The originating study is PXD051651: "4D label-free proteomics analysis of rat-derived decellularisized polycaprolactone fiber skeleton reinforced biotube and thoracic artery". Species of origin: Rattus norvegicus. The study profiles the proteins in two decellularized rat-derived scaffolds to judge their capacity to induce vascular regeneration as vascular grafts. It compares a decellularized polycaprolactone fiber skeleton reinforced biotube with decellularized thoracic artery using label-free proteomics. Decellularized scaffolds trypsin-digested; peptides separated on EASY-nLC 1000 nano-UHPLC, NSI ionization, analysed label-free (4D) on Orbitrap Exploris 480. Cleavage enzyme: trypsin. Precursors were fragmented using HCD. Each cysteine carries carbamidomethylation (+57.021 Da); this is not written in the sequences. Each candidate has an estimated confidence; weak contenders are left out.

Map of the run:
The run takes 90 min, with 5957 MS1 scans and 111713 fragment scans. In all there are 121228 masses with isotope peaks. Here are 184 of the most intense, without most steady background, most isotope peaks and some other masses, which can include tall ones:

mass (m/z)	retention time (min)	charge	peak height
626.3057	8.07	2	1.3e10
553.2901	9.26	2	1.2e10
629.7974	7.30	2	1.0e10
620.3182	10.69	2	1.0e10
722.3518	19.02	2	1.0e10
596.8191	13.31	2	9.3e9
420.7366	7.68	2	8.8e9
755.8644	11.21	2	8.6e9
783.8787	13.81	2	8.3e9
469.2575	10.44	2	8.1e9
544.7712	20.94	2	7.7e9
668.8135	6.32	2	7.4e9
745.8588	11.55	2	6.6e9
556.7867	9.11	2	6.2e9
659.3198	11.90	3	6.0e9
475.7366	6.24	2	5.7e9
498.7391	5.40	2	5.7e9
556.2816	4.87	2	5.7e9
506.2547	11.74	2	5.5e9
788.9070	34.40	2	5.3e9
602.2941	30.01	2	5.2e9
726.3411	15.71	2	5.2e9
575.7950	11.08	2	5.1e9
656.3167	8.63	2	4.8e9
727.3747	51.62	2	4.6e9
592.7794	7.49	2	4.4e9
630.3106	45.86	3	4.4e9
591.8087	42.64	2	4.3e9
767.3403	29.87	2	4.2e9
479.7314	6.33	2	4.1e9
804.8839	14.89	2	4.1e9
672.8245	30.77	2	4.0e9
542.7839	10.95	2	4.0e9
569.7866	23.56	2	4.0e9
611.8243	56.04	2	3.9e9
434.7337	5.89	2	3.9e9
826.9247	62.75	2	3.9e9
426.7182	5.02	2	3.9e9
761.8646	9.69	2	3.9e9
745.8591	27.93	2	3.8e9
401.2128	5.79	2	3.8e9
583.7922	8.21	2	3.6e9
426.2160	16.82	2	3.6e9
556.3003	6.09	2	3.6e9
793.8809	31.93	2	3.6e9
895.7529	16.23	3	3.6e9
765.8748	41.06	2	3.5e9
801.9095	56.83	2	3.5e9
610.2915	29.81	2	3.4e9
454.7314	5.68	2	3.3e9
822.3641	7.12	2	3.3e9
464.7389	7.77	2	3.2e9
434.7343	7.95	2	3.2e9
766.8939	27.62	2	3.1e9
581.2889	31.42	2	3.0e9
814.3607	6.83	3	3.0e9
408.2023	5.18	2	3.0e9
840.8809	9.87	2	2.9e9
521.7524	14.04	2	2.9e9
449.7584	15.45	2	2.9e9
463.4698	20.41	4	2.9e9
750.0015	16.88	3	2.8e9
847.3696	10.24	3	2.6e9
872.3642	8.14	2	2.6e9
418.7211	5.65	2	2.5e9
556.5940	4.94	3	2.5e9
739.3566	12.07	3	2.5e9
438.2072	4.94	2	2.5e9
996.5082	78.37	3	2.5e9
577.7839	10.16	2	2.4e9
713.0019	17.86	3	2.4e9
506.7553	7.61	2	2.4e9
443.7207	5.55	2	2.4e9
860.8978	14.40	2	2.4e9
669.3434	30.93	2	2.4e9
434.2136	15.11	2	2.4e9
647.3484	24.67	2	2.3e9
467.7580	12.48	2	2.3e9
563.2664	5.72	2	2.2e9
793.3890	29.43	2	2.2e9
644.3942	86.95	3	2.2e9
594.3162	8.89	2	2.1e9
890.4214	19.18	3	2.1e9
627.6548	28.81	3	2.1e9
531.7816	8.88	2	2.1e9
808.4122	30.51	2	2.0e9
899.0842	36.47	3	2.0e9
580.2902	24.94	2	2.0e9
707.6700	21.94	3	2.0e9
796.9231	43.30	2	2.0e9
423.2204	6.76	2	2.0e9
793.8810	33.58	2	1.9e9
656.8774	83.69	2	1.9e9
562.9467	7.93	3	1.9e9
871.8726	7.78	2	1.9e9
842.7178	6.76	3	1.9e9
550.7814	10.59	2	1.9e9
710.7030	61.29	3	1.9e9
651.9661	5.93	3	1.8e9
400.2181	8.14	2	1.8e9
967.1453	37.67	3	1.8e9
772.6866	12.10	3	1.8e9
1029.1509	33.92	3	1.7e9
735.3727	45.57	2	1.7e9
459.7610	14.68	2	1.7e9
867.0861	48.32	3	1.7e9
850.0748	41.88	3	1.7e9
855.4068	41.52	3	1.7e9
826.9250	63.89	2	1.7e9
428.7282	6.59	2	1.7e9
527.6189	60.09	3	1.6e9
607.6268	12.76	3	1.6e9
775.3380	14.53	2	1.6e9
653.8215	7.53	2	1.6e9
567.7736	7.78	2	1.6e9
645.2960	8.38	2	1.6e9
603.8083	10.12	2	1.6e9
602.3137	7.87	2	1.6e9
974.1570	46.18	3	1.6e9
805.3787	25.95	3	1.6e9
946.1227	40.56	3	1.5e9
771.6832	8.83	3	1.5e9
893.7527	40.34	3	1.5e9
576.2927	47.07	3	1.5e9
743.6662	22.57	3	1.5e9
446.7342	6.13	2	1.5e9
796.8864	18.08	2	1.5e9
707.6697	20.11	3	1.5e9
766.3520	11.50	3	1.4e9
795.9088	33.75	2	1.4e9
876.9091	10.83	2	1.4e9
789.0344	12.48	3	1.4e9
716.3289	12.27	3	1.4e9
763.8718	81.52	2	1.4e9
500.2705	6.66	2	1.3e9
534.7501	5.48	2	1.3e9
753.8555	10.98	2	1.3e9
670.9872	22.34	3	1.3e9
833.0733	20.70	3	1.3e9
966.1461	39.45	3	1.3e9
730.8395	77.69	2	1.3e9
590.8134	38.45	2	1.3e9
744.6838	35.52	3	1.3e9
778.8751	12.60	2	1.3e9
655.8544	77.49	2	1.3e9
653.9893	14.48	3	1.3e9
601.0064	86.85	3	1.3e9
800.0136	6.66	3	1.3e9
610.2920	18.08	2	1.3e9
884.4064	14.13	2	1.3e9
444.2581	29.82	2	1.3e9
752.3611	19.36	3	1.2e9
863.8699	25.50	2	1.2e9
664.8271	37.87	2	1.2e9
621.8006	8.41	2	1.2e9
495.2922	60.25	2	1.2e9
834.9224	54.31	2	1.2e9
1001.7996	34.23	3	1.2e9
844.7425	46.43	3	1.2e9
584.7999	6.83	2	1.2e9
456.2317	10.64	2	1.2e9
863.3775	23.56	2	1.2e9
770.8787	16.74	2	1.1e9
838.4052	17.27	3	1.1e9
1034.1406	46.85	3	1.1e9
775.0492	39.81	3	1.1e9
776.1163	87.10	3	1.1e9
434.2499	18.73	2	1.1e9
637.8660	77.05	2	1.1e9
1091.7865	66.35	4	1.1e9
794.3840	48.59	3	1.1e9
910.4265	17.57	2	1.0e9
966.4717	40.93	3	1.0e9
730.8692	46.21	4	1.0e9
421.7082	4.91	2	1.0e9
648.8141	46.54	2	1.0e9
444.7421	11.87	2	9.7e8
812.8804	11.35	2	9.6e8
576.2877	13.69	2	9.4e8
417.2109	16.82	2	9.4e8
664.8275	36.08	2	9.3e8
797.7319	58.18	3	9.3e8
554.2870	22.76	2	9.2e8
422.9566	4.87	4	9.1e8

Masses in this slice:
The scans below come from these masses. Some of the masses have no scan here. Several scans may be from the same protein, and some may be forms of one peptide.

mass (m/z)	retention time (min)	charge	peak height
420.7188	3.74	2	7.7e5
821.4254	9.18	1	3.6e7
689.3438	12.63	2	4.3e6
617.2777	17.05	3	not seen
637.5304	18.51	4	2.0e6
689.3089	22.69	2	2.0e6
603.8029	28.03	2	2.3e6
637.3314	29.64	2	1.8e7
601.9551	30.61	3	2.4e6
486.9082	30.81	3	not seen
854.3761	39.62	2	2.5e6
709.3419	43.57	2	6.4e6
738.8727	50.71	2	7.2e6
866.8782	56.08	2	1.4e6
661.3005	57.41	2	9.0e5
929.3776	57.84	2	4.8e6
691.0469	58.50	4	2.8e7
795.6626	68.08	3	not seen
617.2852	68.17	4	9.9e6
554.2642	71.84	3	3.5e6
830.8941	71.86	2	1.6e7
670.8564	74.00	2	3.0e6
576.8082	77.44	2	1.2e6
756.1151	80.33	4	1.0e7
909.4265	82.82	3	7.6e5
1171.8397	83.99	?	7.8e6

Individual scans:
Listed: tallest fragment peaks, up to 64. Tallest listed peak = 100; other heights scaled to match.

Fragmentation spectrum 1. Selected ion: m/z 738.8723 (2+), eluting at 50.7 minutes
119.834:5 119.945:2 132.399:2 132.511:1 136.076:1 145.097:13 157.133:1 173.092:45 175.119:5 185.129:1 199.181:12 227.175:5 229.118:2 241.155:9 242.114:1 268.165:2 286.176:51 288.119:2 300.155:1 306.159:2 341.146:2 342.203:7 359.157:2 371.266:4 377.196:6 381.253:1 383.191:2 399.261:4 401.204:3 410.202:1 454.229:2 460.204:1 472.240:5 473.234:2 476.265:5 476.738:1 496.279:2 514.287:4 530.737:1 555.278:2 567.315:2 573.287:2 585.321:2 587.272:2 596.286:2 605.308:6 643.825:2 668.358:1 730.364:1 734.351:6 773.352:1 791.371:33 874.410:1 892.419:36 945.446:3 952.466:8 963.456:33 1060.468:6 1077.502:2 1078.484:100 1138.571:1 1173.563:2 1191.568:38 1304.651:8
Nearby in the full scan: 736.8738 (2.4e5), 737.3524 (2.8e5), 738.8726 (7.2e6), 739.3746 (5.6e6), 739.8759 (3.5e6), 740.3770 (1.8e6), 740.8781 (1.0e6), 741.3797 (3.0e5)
Call: AITLSEDEEWKR
Confidence: probable, 90%
Identified fragments:
- a2, 157.133
- y1, 175.119
- b2, 185.129
- b3-H2O, 268.165
- b3, 286.176
- a4, 371.266
- b4-H2O, 381.253
- b4, 399.261
- y8-H2O++, 530.737
- y9++, 596.286
- b7, 730.364
- y8-H2O, 1060.468
- y8, 1078.484
- y9-H2O, 1173.563
- y9, 1191.568

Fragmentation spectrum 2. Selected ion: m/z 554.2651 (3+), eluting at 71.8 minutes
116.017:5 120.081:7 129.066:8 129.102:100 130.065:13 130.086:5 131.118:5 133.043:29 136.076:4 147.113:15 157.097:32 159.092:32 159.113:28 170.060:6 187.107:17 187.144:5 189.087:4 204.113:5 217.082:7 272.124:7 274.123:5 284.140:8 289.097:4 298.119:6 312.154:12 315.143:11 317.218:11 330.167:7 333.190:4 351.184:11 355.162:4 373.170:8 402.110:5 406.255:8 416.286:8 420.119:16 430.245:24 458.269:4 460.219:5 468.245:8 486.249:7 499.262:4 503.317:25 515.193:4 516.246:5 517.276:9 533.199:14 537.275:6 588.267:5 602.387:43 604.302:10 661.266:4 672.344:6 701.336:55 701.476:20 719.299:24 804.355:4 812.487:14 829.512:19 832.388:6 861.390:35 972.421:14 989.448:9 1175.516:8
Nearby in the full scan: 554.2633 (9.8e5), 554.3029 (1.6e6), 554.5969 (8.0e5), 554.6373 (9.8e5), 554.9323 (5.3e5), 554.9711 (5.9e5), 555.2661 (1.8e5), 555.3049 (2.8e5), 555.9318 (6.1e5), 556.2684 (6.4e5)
Call: GVDTLWQCPSSPWK
Confidence: confident, 99%
Identified fragments:
- a2, 129.102
- y1-NH3, 130.086
- imm(C(cam)), 133.043
- y1, 147.113
- b2, 157.097
- imm(W), 159.092
- internal DT-CO, 189.087
- internal DT, 217.082
- b3, 272.124
- internal PW, 284.140
- internal QC, 289.097
- internal DTL-H2O, 312.154
- internal WQ, 315.143
- internal DTL, 330.167
- y2, 333.190
- y6++, 351.184
- b4-H2O, 355.162
- b4, 373.170
- y3, 430.245
- b5-H2O, 468.245
- b5, 486.249
- y4-H2O, 499.262
- internal DTLW, 516.246
- y4, 517.276
- y9++, 588.267
- y5, 604.302
- b6, 672.344
- y7, 861.390
- y8-NH3, 972.421
- y8, 989.448
- y9, 1175.516

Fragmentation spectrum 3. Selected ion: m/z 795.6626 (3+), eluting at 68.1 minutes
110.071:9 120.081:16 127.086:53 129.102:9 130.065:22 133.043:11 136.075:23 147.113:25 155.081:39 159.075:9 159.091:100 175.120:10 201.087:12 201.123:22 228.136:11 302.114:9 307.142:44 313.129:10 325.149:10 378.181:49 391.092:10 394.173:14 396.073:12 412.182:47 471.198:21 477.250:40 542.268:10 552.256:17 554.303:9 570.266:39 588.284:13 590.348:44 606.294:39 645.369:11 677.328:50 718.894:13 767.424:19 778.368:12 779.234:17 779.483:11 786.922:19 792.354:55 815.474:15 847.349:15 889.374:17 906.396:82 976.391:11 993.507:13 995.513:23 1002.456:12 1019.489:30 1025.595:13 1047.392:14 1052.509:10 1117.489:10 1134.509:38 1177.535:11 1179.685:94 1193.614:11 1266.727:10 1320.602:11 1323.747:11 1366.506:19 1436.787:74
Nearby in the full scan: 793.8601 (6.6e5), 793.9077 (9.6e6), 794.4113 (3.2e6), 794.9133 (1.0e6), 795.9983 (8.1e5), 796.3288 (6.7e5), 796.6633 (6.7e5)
Call: GSWGTVCDDSWDLNDAEVACK
Confidence: confident, 99%
Identified fragments:
- y1-H2O, 129.102
- imm(C(cam)), 133.043
- y1, 147.113
- internal GT, 159.075
- imm(W), 159.091
- internal AE, 201.087
- internal TV, 201.123
- internal LN, 228.136
- internal WD, 302.114
- y2, 307.142
- b3-H2O, 313.129
- y3, 378.181
- internal CDD, 391.092
- b5-H2O, 471.198
- y4, 477.250
- b6-H2O, 570.266
- b6, 588.284
- y5, 606.294
- y6, 677.328
- y7, 792.354
- y8-NH3, 889.374
- y8, 906.396
- y9-NH3, 1002.456
- y9, 1019.489
- b10-H2O, 1047.392
- y10-NH3, 1117.489
- y10, 1134.509
- y11, 1320.602
- b12, 1366.506

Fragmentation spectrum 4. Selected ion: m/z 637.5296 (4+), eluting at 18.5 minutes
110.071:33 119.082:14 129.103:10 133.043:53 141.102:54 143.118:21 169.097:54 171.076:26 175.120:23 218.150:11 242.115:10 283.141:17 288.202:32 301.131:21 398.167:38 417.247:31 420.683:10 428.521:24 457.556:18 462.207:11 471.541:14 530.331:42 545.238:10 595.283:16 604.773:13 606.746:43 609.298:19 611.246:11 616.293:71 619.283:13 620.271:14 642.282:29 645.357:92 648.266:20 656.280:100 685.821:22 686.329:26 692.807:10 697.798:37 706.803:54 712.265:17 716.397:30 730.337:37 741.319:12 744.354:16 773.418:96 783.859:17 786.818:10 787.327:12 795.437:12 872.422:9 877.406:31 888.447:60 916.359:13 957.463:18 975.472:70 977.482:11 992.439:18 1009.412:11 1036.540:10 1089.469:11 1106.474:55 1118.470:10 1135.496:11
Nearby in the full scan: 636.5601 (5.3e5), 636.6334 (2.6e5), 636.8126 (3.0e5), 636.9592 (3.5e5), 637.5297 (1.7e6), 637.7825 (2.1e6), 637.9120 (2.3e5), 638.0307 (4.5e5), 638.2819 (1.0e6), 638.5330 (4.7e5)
Call: HYCNHKEDAGVTCSDGADLELR
Confidence: confident, 99%
Identified fragments:
- imm(H), 110.071
- imm(C(cam)), 133.043
- y1, 175.120
- y2, 288.202
- b2, 301.131
- y3, 417.247
- b6++, 420.683
- b12+++, 471.541
- y4, 530.331
- b10++, 606.746
- b16+++, 611.246
- y5, 645.357
- b11++, 656.280
- b12-H2O++, 697.798
- b12++, 706.803
- b5, 712.265
- y6, 716.397
- y7, 773.418
- b13++, 786.818
- y8, 888.447
- b16++, 916.359
- y9-H2O, 957.463
- y9, 975.472
- b18++, 1009.412
- y10-NH3, 1118.470
- y10, 1135.496

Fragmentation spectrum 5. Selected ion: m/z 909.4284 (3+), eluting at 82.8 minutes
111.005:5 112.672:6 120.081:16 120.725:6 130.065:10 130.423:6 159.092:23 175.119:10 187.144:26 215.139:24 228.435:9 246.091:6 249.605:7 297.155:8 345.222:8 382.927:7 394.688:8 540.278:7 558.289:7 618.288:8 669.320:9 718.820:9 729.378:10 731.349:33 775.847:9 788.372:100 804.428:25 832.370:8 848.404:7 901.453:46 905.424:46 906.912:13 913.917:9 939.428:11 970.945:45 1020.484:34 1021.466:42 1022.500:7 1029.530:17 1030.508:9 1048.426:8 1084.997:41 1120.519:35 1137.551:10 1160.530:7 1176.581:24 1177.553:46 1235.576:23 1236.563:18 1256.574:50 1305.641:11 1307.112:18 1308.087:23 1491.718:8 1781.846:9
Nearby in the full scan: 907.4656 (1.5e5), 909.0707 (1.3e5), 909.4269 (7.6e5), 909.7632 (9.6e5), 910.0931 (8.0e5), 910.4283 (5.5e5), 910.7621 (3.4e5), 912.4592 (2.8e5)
Call: no peptide assigned

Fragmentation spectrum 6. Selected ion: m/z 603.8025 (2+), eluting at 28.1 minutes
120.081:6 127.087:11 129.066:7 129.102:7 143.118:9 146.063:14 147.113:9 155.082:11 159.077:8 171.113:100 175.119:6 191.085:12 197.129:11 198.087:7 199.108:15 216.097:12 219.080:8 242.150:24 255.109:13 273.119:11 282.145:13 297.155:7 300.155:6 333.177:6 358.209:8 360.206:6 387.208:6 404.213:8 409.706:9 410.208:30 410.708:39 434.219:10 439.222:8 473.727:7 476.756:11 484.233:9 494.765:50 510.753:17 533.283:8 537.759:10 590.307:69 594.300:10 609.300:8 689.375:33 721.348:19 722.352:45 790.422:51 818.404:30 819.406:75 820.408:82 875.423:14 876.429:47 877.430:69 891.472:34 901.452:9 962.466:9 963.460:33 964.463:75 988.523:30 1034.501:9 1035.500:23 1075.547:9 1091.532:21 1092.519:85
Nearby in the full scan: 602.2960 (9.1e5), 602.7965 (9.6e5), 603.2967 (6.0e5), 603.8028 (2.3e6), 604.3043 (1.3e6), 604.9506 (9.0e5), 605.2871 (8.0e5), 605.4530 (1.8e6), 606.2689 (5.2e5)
Call: MSPTTVGVVCR
Confidence: confident, 99%
Identified fragments:
- y1, 175.119
- a2, 191.085
- b2, 219.080
- internal PTT-H2O, 282.145
- internal PTT, 300.155
- y3, 434.219
- y9++, 494.765
- y4, 533.283
- y5, 590.307
- y6, 689.375
- y7, 790.422
- y8, 891.472
- y9, 988.523
- y10, 1075.547

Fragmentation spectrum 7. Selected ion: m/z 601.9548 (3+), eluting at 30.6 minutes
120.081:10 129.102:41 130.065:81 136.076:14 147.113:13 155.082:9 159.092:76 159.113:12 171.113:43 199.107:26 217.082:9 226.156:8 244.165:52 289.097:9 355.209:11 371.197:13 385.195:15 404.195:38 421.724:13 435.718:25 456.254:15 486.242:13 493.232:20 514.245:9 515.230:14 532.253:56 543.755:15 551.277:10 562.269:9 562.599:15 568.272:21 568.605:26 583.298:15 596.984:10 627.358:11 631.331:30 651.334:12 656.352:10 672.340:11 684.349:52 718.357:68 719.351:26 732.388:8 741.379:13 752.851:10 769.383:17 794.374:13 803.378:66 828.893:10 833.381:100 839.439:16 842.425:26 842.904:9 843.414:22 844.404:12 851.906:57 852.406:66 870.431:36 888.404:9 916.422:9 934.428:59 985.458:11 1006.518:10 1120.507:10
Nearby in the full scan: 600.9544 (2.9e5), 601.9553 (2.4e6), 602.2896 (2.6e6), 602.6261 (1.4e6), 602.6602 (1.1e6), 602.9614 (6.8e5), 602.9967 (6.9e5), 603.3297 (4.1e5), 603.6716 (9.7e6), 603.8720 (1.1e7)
Call: TPTRPMWTDSVQCPK
Confidence: confident, 99%
Identified fragments:
- y1-H2O, 129.102
- y1, 147.113
- imm(W), 159.092
- a2, 171.113
- b2, 199.107
- internal TD, 217.082
- y2-H2O, 226.156
- y2, 244.165
- internal QC, 289.097
- internal PTR, 355.209
- y3, 404.195
- b7++, 435.718
- b4, 456.254
- b8++, 486.242
- y4-H2O, 514.245
- y4-NH3, 515.230
- y4, 532.253
- b9++, 543.755
- y14+++, 568.272
- y14+++ M+1, 568.605
- internal PTRPM, 583.298
- a6, 656.352
- b6, 684.349
- y6, 718.357
- y12++, 752.851
- internal PTRPMW, 769.383
- y13-H2O++, 794.374
- y13++, 803.378
- y7, 833.381
- y14-H2O++, 842.904
- y14++, 851.906
- y14++ M+1, 852.406
- b7, 870.431
- y8-H2O, 916.422
- y8, 934.428
- y9, 1120.507

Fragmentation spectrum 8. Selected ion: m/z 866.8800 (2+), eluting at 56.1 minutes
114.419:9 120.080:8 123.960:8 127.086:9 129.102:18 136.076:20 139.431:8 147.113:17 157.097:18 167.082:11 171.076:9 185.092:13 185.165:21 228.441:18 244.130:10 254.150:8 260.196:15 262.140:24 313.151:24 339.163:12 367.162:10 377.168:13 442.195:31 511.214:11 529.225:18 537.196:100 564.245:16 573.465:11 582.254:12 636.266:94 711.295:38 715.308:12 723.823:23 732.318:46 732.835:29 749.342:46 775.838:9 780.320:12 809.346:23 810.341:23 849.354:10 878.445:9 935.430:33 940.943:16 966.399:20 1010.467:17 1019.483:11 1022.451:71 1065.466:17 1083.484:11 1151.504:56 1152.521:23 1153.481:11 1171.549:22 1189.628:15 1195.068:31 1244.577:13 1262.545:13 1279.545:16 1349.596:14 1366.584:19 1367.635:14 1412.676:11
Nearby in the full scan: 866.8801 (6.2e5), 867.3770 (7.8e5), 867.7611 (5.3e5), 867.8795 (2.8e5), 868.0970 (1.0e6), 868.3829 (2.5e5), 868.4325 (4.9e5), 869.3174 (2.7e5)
Call: (-17.03)-QASPSQESWIVCDDK
Confidence: confident, 99%
Identified fragments:
- y1-H2O, 129.102
- y1, 147.113
- internal SP-CO, 157.097
- internal SP-H2O, 167.082
- internal SP, 185.092
- y2-H2O, 244.130
- y2, 262.140
- internal PSQ, 313.151
- b4, 367.162
- y3, 377.168
- internal PSQE, 442.195
- internal PSQES, 529.225
- y4, 537.196
- b6-H2O, 564.245
- b6, 582.254
- y5, 636.266
- b7, 711.295
- internal PSQESW, 715.308
- y12-NH3++, 723.823
- y12++, 732.318
- y6, 749.342
- y13++, 775.838
- b8-H2O, 780.320
- y7, 935.430
- b9-H2O, 966.399
- y8, 1022.451
- y9, 1151.504
- y10-NH3, 1262.545
- y10, 1279.545
- y11, 1366.584

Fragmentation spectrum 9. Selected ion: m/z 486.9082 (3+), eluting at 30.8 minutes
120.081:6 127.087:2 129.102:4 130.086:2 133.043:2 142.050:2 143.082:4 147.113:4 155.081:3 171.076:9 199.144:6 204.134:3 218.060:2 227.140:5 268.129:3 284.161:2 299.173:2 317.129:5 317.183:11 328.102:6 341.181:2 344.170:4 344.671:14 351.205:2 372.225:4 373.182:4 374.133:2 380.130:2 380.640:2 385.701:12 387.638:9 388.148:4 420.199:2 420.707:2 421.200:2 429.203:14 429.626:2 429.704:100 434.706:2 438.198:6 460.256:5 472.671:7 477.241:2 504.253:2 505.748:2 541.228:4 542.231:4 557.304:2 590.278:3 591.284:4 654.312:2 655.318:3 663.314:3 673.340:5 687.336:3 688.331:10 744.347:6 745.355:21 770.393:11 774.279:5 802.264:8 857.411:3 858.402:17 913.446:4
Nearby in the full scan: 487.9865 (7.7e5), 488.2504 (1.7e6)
Call: CGVALSTPGGAHFGK
Confidence: probable, 90%
Identified fragments:
- imm(F), 120.081
- y1-H2O, 129.102
- y1-NH3, 130.086
- a1, 133.043
- y1, 147.113
- y2, 204.134
- b2, 218.060
- b3, 317.129
- y3, 351.205
- y8++, 385.701
- y7, 673.340
- y8, 770.393

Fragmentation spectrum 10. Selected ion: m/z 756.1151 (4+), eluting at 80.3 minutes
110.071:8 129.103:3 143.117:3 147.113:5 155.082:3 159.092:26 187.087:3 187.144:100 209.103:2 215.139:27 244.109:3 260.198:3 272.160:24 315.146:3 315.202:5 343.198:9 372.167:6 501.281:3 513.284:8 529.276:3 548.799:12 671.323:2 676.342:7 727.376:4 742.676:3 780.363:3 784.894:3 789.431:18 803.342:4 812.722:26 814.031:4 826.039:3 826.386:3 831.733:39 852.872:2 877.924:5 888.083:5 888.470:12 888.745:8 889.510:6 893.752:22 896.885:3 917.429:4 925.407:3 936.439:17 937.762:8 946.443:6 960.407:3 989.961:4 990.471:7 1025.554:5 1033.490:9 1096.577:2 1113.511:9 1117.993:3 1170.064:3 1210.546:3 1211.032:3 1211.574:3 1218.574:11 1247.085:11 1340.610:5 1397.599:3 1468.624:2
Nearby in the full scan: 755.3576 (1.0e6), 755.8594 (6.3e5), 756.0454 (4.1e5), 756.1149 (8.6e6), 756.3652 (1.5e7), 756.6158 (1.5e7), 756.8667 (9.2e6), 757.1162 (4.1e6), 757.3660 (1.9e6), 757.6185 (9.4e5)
Call: TLGAWGPLCSSHWDIEDAHVLCQQLK
Confidence: confident, 99%
Identified fragments:
- imm(H), 110.071
- y1-H2O, 129.103
- y1, 147.113
- internal GP, 155.082
- imm(W), 159.092
- a2, 187.144
- internal AH, 209.103
- b2, 215.139
- internal WG, 244.109
- y2, 260.198
- b3, 272.160
- internal GAW, 315.146
- a4, 315.202
- b4, 343.198
- internal GAWG, 372.167
- a5, 501.281
- y8++, 513.284
- b5, 529.276
- y9++, 548.799
- y5, 676.342
- y12++, 727.376
- y18+++, 742.676
- y19+++, 780.363
- y13++, 784.894
- y6, 789.431
- y20+++, 812.722
- y21+++, 831.733
- y14++, 877.924
- y22+++, 893.752
- y23+++, 917.429
- y24+++, 936.439
- y15++, 946.443
- y16++, 989.961
- y16++ M+1, 990.471
- y8, 1025.554
- y17++, 1033.490
- y9, 1096.577
- y18++, 1113.511
- y19++, 1170.064
- y20++, 1218.574
- y21++, 1247.085

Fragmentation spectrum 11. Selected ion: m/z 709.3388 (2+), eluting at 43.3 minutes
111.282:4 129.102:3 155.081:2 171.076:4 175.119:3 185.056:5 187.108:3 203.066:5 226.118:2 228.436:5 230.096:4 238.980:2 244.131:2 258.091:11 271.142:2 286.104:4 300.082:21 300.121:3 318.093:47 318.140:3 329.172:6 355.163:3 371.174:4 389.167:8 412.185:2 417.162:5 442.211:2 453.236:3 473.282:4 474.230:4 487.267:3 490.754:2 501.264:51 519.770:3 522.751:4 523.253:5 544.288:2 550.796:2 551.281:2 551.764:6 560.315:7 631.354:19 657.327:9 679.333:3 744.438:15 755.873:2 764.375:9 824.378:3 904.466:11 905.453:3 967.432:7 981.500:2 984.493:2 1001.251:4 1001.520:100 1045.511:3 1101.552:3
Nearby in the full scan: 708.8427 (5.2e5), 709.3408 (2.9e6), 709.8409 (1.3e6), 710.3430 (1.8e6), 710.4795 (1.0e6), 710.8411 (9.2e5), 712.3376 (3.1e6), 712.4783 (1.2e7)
Call: DSDVPCIASGQLR
Confidence: confident, 99%
Identified fragments:
- y1, 175.119
- b2-H2O, 185.056
- b2, 203.066
- internal PC-CO, 230.096
- internal PC, 258.091
- b3-H2O, 300.082
- b3, 318.093
- internal PCI, 371.174
- a4, 389.167
- b4, 417.162
- internal PCIA, 442.211
- y4, 473.282
- y9++, 501.264
- y10++, 550.796
- y5, 560.315
- y6, 631.354
- y7, 744.438
- y8, 904.466
- y9-NH3, 984.493
- y9, 1001.520

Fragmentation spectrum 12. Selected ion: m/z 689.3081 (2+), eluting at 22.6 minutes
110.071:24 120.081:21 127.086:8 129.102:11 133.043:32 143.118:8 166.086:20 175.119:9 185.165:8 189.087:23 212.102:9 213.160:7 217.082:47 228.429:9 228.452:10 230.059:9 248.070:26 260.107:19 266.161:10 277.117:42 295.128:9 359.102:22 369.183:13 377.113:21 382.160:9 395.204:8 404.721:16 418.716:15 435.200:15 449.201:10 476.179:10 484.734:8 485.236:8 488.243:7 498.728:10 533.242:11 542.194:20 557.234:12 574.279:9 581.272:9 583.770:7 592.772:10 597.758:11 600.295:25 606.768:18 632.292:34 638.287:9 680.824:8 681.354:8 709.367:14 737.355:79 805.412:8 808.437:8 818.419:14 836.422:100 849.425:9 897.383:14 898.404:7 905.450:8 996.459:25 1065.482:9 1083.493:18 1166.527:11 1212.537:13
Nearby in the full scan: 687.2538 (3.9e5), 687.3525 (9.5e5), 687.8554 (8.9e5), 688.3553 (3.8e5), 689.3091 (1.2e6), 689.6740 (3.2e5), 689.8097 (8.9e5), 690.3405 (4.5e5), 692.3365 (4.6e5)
Call: HKEDAGVVCSEF
Confidence: confident, 99%
Identified fragments:
- imm(H), 110.071
- imm(F), 120.081
- imm(C(cam)), 133.043
- y1, 166.086
- internal SE-CO, 189.087
- internal SE, 217.082
- internal CS-H2O, 230.059
- internal CS, 248.070
- internal VC, 260.107
- b2, 266.161
- y2-H2O, 277.117
- y2, 295.128
- internal CSE-H2O, 359.102
- b7++, 369.183
- internal CSE, 377.113
- y3, 382.160
- b3, 395.204
- b8++, 418.716
- internal VCSE, 476.179
- b9++, 498.728
- b10-H2O++, 533.242
- y4, 542.194
- b5, 581.272
- b11-H2O++, 597.758
- b11++, 606.768
- b6, 638.287
- b7, 737.355
- b8-H2O, 818.419
- b8, 836.422
- b9, 996.459
- b10-H2O, 1065.482
- b10, 1083.493
- b11, 1212.537

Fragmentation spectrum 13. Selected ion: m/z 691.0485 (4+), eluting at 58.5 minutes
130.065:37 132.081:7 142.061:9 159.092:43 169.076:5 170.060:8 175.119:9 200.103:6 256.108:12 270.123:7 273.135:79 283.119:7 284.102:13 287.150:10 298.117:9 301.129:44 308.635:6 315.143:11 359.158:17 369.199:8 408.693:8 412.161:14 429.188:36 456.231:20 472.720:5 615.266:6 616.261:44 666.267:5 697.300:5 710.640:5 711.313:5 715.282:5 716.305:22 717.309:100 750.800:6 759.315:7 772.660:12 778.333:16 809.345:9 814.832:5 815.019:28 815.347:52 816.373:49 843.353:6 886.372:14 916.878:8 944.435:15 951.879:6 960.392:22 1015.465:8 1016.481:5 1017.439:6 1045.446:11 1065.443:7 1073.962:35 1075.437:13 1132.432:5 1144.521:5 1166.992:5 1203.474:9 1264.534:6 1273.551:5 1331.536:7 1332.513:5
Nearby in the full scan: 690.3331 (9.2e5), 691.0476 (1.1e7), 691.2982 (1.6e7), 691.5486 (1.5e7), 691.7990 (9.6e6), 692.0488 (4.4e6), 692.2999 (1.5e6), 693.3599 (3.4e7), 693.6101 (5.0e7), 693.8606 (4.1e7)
Call: NWQWGGLSCDHFEEAQVTCSGHR
Confidence: confident, 99%
Identified fragments:
- imm(W), 159.092
- y1, 175.119
- internal AQ, 200.103
- a2, 273.135
- b2-H2O, 283.119
- b2-NH3, 284.102
- internal WQ-CO, 287.150
- b2, 301.129
- y5++, 308.635
- internal WQ, 315.143
- y6++, 359.158
- y3, 369.199
- y7++, 408.693
- b3-NH3, 412.161
- b3, 429.188
- y4, 456.231
- y8++, 472.720
- b4, 615.266
- y5, 616.261
- y18+++, 697.300
- y19+++, 716.305
- y6, 717.309
- y20+++, 778.333
- y7, 816.373
- y15++, 916.878
- y8, 944.435
- y16-NH3++, 951.879
- y16++, 960.392
- y9, 1015.465
- y18++, 1045.446
- y19-NH3++, 1065.443
- y19++, 1073.962
- y10, 1144.521
- y20++, 1166.992
- y11, 1273.551

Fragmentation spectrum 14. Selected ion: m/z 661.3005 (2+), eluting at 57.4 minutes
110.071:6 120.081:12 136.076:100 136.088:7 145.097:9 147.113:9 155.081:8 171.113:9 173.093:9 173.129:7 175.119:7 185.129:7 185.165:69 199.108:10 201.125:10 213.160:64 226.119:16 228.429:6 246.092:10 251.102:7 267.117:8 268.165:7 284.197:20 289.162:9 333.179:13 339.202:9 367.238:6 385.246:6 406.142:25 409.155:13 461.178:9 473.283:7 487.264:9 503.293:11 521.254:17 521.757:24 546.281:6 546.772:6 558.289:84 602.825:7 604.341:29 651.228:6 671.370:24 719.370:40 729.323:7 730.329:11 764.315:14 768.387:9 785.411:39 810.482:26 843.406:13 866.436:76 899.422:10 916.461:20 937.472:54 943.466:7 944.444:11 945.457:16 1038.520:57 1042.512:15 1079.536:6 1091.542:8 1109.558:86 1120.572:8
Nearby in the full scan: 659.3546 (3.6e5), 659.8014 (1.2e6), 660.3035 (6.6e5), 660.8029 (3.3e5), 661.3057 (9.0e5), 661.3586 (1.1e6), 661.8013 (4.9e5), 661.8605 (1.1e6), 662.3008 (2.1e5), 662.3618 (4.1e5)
Call: (-17.03)-QMYMNLPQGEK
Confidence: confident, 99%
Identified fragments:
- imm(Y), 136.076
- y1, 147.113
- y3, 333.179
- internal LPQ, 339.202
- b3, 406.142
- internal YMN, 409.155
- y5, 558.289
- b5, 651.228
- y6, 671.370
- b6, 764.315
- y7-NH3, 768.387
- y7, 785.411
- y8-NH3, 899.422
- y8, 916.461
- y9, 1079.536
Probably mixed in: VLATAFDTTLGGR [z=2] - y1 175.119, b2 213.160, b3 284.197, y3 289.162, b4 385.246, y5 503.293, y6 604.341, y7 719.370, y8 866.436, y9 937.472, y10 1038.520, y11 1109.558

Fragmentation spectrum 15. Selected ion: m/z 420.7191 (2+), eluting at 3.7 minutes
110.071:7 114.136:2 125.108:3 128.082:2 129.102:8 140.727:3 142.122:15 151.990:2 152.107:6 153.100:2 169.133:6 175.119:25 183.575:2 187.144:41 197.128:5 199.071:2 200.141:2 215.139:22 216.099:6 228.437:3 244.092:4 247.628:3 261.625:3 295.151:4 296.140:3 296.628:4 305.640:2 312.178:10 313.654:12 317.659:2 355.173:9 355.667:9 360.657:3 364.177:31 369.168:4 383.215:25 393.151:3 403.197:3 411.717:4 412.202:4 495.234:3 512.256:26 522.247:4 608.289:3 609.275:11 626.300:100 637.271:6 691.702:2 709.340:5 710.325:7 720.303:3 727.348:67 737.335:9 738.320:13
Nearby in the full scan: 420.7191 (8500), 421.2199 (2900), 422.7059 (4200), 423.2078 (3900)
Call: LTNEAHR
Confidence: confident, 99%
Identified fragments:
- imm(H), 110.071
- y1, 175.119
- a2, 187.144
- b2-H2O, 197.128
- b2, 215.139
- internal TN, 216.099
- internal NE, 244.092
- y4-H2O++, 247.628
- y2-NH3, 295.151
- y2, 312.178
- y5++, 313.654
- y6-H2O++, 355.173
- y6-NH3++, 355.667
- y6++, 364.177
- y3, 383.215
- precursor-H2O++, 411.717
- precursor-NH3++, 412.202
- y4-NH3, 495.234
- y4, 512.256
- y5-H2O, 608.289
- y5-NH3, 609.275
- y5, 626.300
- y6-H2O, 709.340
- y6-NH3, 710.325
- y6, 727.348

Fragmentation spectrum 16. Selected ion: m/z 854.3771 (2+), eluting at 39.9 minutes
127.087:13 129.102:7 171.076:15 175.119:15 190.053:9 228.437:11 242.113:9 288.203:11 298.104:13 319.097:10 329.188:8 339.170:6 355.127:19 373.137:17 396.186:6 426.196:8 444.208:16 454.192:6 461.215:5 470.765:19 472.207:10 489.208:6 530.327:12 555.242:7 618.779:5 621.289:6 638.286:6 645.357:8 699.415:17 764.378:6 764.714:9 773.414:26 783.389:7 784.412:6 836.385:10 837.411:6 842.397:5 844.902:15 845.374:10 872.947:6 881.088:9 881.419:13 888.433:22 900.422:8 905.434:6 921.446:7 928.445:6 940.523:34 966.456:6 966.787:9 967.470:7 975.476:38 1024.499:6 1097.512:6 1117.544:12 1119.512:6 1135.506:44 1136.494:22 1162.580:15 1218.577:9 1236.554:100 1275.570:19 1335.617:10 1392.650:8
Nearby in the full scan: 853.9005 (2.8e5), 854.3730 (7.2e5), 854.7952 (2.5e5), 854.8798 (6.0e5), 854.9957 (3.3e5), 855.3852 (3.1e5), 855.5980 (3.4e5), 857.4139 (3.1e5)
Compared with scan 4, this peptide measures about 839.35 Da lighter. Shared peaks include that scan's y1, y2, y4, y5, y7, y8, y9 and y10.
Call: EDAGVTCSDGADLELR
Confidence: confident, 99%
Identified fragments:
- y1, 175.119
- y2, 288.203
- b3-H2O, 298.104
- b4-H2O, 355.127
- b4, 373.137
- a5, 444.208
- b5-H2O, 454.192
- b5, 472.207
- y4, 530.327
- b6-H2O, 555.242
- y11++, 618.779
- y5, 645.357
- y7, 773.414
- precursor-H2O++, 845.374
- y8, 888.433
- y9, 975.476
- y10, 1135.506
- y11, 1236.554
- y12, 1335.617
- y13, 1392.650

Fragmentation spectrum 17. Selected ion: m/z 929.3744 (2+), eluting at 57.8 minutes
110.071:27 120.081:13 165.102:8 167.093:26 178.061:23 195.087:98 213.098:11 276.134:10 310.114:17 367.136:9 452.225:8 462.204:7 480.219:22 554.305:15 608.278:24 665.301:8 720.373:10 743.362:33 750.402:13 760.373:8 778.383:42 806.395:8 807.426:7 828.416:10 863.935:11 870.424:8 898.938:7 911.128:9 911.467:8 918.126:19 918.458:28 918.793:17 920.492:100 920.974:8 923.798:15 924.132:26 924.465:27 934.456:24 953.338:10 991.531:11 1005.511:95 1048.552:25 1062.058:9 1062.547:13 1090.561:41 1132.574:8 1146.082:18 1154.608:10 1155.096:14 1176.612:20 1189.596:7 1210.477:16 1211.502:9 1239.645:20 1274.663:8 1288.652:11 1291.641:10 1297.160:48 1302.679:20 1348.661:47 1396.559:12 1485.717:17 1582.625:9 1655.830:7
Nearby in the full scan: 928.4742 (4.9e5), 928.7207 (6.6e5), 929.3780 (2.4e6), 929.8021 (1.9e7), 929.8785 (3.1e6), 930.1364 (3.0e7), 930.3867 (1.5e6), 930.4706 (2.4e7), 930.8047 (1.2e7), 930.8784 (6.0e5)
Call: FQGEWGTVCDDSWDR
Confidence: probable, 90%
Identified fragments:
- imm(F), 120.081
- b2, 276.134
- b4, 462.204
- y7, 953.338
- y10, 1210.477
- y11, 1396.559
- y13, 1582.625

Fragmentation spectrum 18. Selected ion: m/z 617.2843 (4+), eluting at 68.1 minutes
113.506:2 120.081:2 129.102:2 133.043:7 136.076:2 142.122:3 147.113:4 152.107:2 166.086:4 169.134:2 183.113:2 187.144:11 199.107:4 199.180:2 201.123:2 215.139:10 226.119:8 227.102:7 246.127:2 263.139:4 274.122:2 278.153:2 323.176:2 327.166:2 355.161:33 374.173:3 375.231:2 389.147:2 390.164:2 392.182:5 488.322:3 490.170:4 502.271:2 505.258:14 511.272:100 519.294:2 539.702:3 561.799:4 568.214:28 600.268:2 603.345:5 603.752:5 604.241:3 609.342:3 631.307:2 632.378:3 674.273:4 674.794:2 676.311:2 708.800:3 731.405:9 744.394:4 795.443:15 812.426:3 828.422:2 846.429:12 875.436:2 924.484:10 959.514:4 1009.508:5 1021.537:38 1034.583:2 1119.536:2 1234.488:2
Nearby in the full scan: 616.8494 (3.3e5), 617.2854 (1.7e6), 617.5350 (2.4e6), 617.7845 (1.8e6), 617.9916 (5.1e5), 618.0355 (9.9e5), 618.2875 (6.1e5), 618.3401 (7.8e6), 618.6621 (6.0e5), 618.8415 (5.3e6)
Call: HNCDHAEDVGVICLDGADLSLR
Confidence: confident, 99%
Identified fragments:
- imm(C(cam)), 133.043
- y3, 375.231
- y4, 488.322
- b8++, 490.170
- b9++, 539.702
- b10++, 568.214
- y5, 603.345
- y7, 731.405
- y14++, 744.394
- y8-H2O, 828.422
- y8, 846.429
- y9, 959.514
- y10, 1119.536
- b11, 1234.488

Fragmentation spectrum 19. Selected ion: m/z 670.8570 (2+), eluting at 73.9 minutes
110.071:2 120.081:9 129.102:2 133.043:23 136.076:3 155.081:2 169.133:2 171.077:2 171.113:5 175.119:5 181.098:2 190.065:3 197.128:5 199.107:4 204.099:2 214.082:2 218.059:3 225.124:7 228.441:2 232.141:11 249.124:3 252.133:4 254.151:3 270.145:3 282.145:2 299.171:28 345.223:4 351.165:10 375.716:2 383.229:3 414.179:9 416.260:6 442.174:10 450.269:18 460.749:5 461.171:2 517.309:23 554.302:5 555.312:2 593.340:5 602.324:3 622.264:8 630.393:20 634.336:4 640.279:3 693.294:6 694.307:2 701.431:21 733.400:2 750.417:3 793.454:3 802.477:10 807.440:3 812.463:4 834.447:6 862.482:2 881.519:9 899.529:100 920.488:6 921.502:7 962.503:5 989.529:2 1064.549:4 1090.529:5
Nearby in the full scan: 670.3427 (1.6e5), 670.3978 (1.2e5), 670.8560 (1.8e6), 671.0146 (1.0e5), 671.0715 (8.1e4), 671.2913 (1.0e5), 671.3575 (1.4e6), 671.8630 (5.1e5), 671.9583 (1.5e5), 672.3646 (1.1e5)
Call: (-17.03)-QLGCPTAITAIGR
Confidence: probable, 90%
Identified fragments:
- imm(C(cam)), 133.043
- internal LG, 171.113
- y1, 175.119
- internal PT-H2O, 181.098
- internal GC-CO, 190.065
- a2, 197.128
- internal PT, 199.107
- internal GC, 218.059
- b2, 225.124
- y2, 232.141
- internal PTA-H2O, 252.133
- a3, 254.151
- internal PTA, 270.145
- b3, 282.145
- y3, 345.223
- internal PTAI, 383.229
- a4, 414.179
- y4, 416.260
- b4, 442.174
- y9++, 450.269
- y5, 517.309
- internal PTAITA, 555.312
- b6-H2O, 622.264
- y6, 630.393
- b6, 640.279
- b7-H2O, 693.294
- y7, 701.431
- y8, 802.477
- y9-H2O, 881.519
- y9, 899.529

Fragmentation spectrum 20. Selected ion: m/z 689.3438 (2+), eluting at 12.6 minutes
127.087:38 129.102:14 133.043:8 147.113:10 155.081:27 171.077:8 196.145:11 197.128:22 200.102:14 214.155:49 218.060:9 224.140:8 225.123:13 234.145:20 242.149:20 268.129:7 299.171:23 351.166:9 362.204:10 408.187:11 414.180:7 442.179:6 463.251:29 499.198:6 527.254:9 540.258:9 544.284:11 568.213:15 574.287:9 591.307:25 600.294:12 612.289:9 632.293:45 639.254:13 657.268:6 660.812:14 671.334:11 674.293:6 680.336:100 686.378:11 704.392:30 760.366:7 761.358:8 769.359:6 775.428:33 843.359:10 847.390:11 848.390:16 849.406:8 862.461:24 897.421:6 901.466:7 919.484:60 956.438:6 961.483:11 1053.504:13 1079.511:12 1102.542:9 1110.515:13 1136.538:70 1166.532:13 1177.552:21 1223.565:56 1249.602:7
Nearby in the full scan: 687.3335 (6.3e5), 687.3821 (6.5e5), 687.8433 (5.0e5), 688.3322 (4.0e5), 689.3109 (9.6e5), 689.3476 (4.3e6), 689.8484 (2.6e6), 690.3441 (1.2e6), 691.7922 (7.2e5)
Call: QLGCGSALQTQSK
Confidence: confident, 99%
Identified fragments:
- y1-H2O, 129.102
- imm(C(cam)), 133.043
- y1, 147.113
- a2, 214.155
- internal GC, 218.060
- b2-H2O, 224.140
- b2-NH3, 225.123
- y2, 234.145
- b2, 242.149
- b3, 299.171
- y3, 362.204
- b4-NH3, 442.179
- y4, 463.251
- b5-NH3, 499.198
- y10++, 540.258
- y5-NH3, 574.287
- y5, 591.307
- b7-NH3, 657.268
- b7, 674.293
- precursor-H2O++, 680.336
- y6-H2O, 686.378
- y6, 704.392
- b8-H2O, 769.359
- y7, 775.428
- y8, 862.461
- b9-H2O, 897.421
- y9-H2O, 901.466
- y9, 919.484
- y10, 1079.511
- y11, 1136.538
- y12, 1249.602

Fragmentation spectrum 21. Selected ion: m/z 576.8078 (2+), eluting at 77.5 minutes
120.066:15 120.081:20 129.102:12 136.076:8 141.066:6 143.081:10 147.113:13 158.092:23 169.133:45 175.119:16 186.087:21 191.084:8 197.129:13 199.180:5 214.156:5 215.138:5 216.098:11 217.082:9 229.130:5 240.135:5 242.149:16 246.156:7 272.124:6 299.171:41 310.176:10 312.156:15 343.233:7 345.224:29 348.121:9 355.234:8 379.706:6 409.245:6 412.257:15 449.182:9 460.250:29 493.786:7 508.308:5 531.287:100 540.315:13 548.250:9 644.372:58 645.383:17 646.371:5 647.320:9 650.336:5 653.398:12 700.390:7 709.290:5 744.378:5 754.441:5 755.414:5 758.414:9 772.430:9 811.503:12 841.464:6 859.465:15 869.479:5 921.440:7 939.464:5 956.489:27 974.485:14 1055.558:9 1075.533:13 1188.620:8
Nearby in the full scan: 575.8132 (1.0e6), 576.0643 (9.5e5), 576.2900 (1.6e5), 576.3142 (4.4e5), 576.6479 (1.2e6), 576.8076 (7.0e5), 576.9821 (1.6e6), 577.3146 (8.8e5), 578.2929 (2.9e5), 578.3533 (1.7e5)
Call: PVDWFVVYK
Confidence: confident, 99%
Identified fragments:
- imm(F), 120.081
- y1-H2O, 129.102
- imm(Y), 136.076
- y1, 147.113
- a2, 169.133
- b2, 197.129
- y2, 310.176
- b3, 312.156
- y3, 409.245
- internal DWF, 449.182
- internal VDWF, 548.250
- b6, 744.378
- y6, 841.464
- y7-NH3, 939.464
- y7, 956.489
- y8, 1055.558

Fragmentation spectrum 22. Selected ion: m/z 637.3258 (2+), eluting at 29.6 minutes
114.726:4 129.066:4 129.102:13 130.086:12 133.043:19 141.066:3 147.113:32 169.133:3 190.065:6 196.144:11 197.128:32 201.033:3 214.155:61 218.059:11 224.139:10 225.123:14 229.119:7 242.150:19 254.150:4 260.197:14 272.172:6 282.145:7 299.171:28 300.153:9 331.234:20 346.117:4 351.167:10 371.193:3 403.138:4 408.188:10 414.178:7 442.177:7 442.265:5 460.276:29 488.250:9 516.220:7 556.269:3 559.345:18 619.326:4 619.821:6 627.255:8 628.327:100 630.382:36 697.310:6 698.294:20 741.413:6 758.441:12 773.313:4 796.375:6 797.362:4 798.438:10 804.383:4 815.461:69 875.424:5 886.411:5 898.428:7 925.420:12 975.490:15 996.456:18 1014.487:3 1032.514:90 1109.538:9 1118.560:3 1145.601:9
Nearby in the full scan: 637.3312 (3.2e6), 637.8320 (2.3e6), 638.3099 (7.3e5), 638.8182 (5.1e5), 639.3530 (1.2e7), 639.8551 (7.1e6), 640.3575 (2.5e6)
Call: QLGCGQAVEALK
Confidence: probable, 90%
Identified fragments:
- y1-H2O, 129.102
- y1-NH3, 130.086
- imm(C(cam)), 133.043
- y1, 147.113
- internal GC-CO, 190.065
- a2, 214.155
- internal GC, 218.059
- b2-H2O, 224.139
- b2-NH3, 225.123
- internal VE, 229.119
- b2, 242.150
- y2, 260.197
- b3-NH3, 282.145
- b3, 299.171
- internal AVE, 300.153
- y3, 331.234
- internal CGQ, 346.117
- internal AVEA, 371.193
- internal GCGQ, 403.138
- b4-NH3, 442.177
- y4-H2O, 442.265
- y4, 460.276
- y9++, 488.250
- b5, 516.220
- y5, 559.345
- b6-NH3, 627.255
- precursor-H2O++, 628.327
- y6, 630.382
- b7-H2O, 697.310
- b7-NH3, 698.294
- y7-NH3, 741.413
- y7, 758.441
- b8-H2O, 796.375
- b8-NH3, 797.362
- y8-NH3, 798.438
- y8, 815.461
- b9-H2O, 925.420
- y9, 975.490
- b10-H2O, 996.456
- y10, 1032.514
- b11-H2O, 1109.538
- y11, 1145.601

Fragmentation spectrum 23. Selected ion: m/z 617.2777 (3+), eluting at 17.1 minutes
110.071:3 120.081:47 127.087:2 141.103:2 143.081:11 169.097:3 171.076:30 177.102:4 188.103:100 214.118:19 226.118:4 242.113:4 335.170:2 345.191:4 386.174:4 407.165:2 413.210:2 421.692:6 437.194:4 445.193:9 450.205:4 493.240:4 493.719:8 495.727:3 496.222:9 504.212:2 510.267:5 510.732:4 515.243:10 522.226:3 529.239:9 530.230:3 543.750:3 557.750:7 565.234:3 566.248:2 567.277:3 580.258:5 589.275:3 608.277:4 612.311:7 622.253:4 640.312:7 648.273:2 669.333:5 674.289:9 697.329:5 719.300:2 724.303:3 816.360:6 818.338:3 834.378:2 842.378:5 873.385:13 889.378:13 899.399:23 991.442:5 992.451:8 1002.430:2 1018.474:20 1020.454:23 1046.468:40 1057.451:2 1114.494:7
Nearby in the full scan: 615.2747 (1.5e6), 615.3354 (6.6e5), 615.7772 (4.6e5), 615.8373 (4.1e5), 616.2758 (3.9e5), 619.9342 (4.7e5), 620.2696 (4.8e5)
Call: none found

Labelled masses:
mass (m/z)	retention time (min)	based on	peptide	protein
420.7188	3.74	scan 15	LTNEAHR	Cd163
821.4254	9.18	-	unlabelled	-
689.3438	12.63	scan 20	QLGCGSALQTQSK	Cd163
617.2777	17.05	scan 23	unlabelled	-
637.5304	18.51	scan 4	HYCNHKEDAGVTCSDGADLELR	Cd163
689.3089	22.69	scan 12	HKEDAGVVCSEF	Cd163
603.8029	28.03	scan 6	MSPTTVGVVCR	Cd163
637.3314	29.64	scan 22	QLGCGQAVEALK	Cd163
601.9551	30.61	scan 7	TPTRPMWTDSVQCPK	Cd163
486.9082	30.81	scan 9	CGVALSTPGGAHFGK	Cd163
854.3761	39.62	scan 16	EDAGVTCSDGADLELR	Cd163
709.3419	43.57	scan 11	DSDVPCIASGQLR	Cd163
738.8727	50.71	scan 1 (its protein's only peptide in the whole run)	AITLSEDEEWKR	Cyp3a62 (rests on one peptide)
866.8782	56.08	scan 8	(-17.03)-QASPSQESWIVCDDK	Cd163
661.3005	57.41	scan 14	(-17.03)-QMYMNLPQGEK	Glul
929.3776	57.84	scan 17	FQGEWGTVCDDSWDR	Cd163
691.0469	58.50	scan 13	NWQWGGLSCDHFEEAQVTCSGHR	Cd163
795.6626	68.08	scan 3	GSWGTVCDDSWDLNDAEVACK	Cd163
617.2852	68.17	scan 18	HNCDHAEDVGVICLDGADLSLR	Cd163
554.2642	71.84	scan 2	GVDTLWQCPSSPWK	Cd163
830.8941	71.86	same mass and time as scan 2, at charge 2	GVDTLWQCPSSPWK	Cd163
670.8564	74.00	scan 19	(-17.03)-QLGCPTAITAIGR	Cd163
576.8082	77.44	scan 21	PVDWFVVYK	Dnase2
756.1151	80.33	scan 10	TLGAWGPLCSSHWDIEDAHVLCQQLK	Cd163
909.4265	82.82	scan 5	unlabelled	-
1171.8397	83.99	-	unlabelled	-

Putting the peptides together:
- Scans 2, 3, 4, 6, 7, 8, 9, 10, 11, 12, 13, 15, 16, 17, 18, 19, 20 and 22: 18 peptides of Scavenger receptor cysteine-rich type 1 protein M130 (Cd163, A0A0G2JVY2). These scans cover residues 245-266, 282-296, 305-317, 352-373, 412-424, 455-477, 601-641, 710-722, 812-823, 828-834, 857-867, 885-913, 916-930 and 950-982 of its 1151 residues.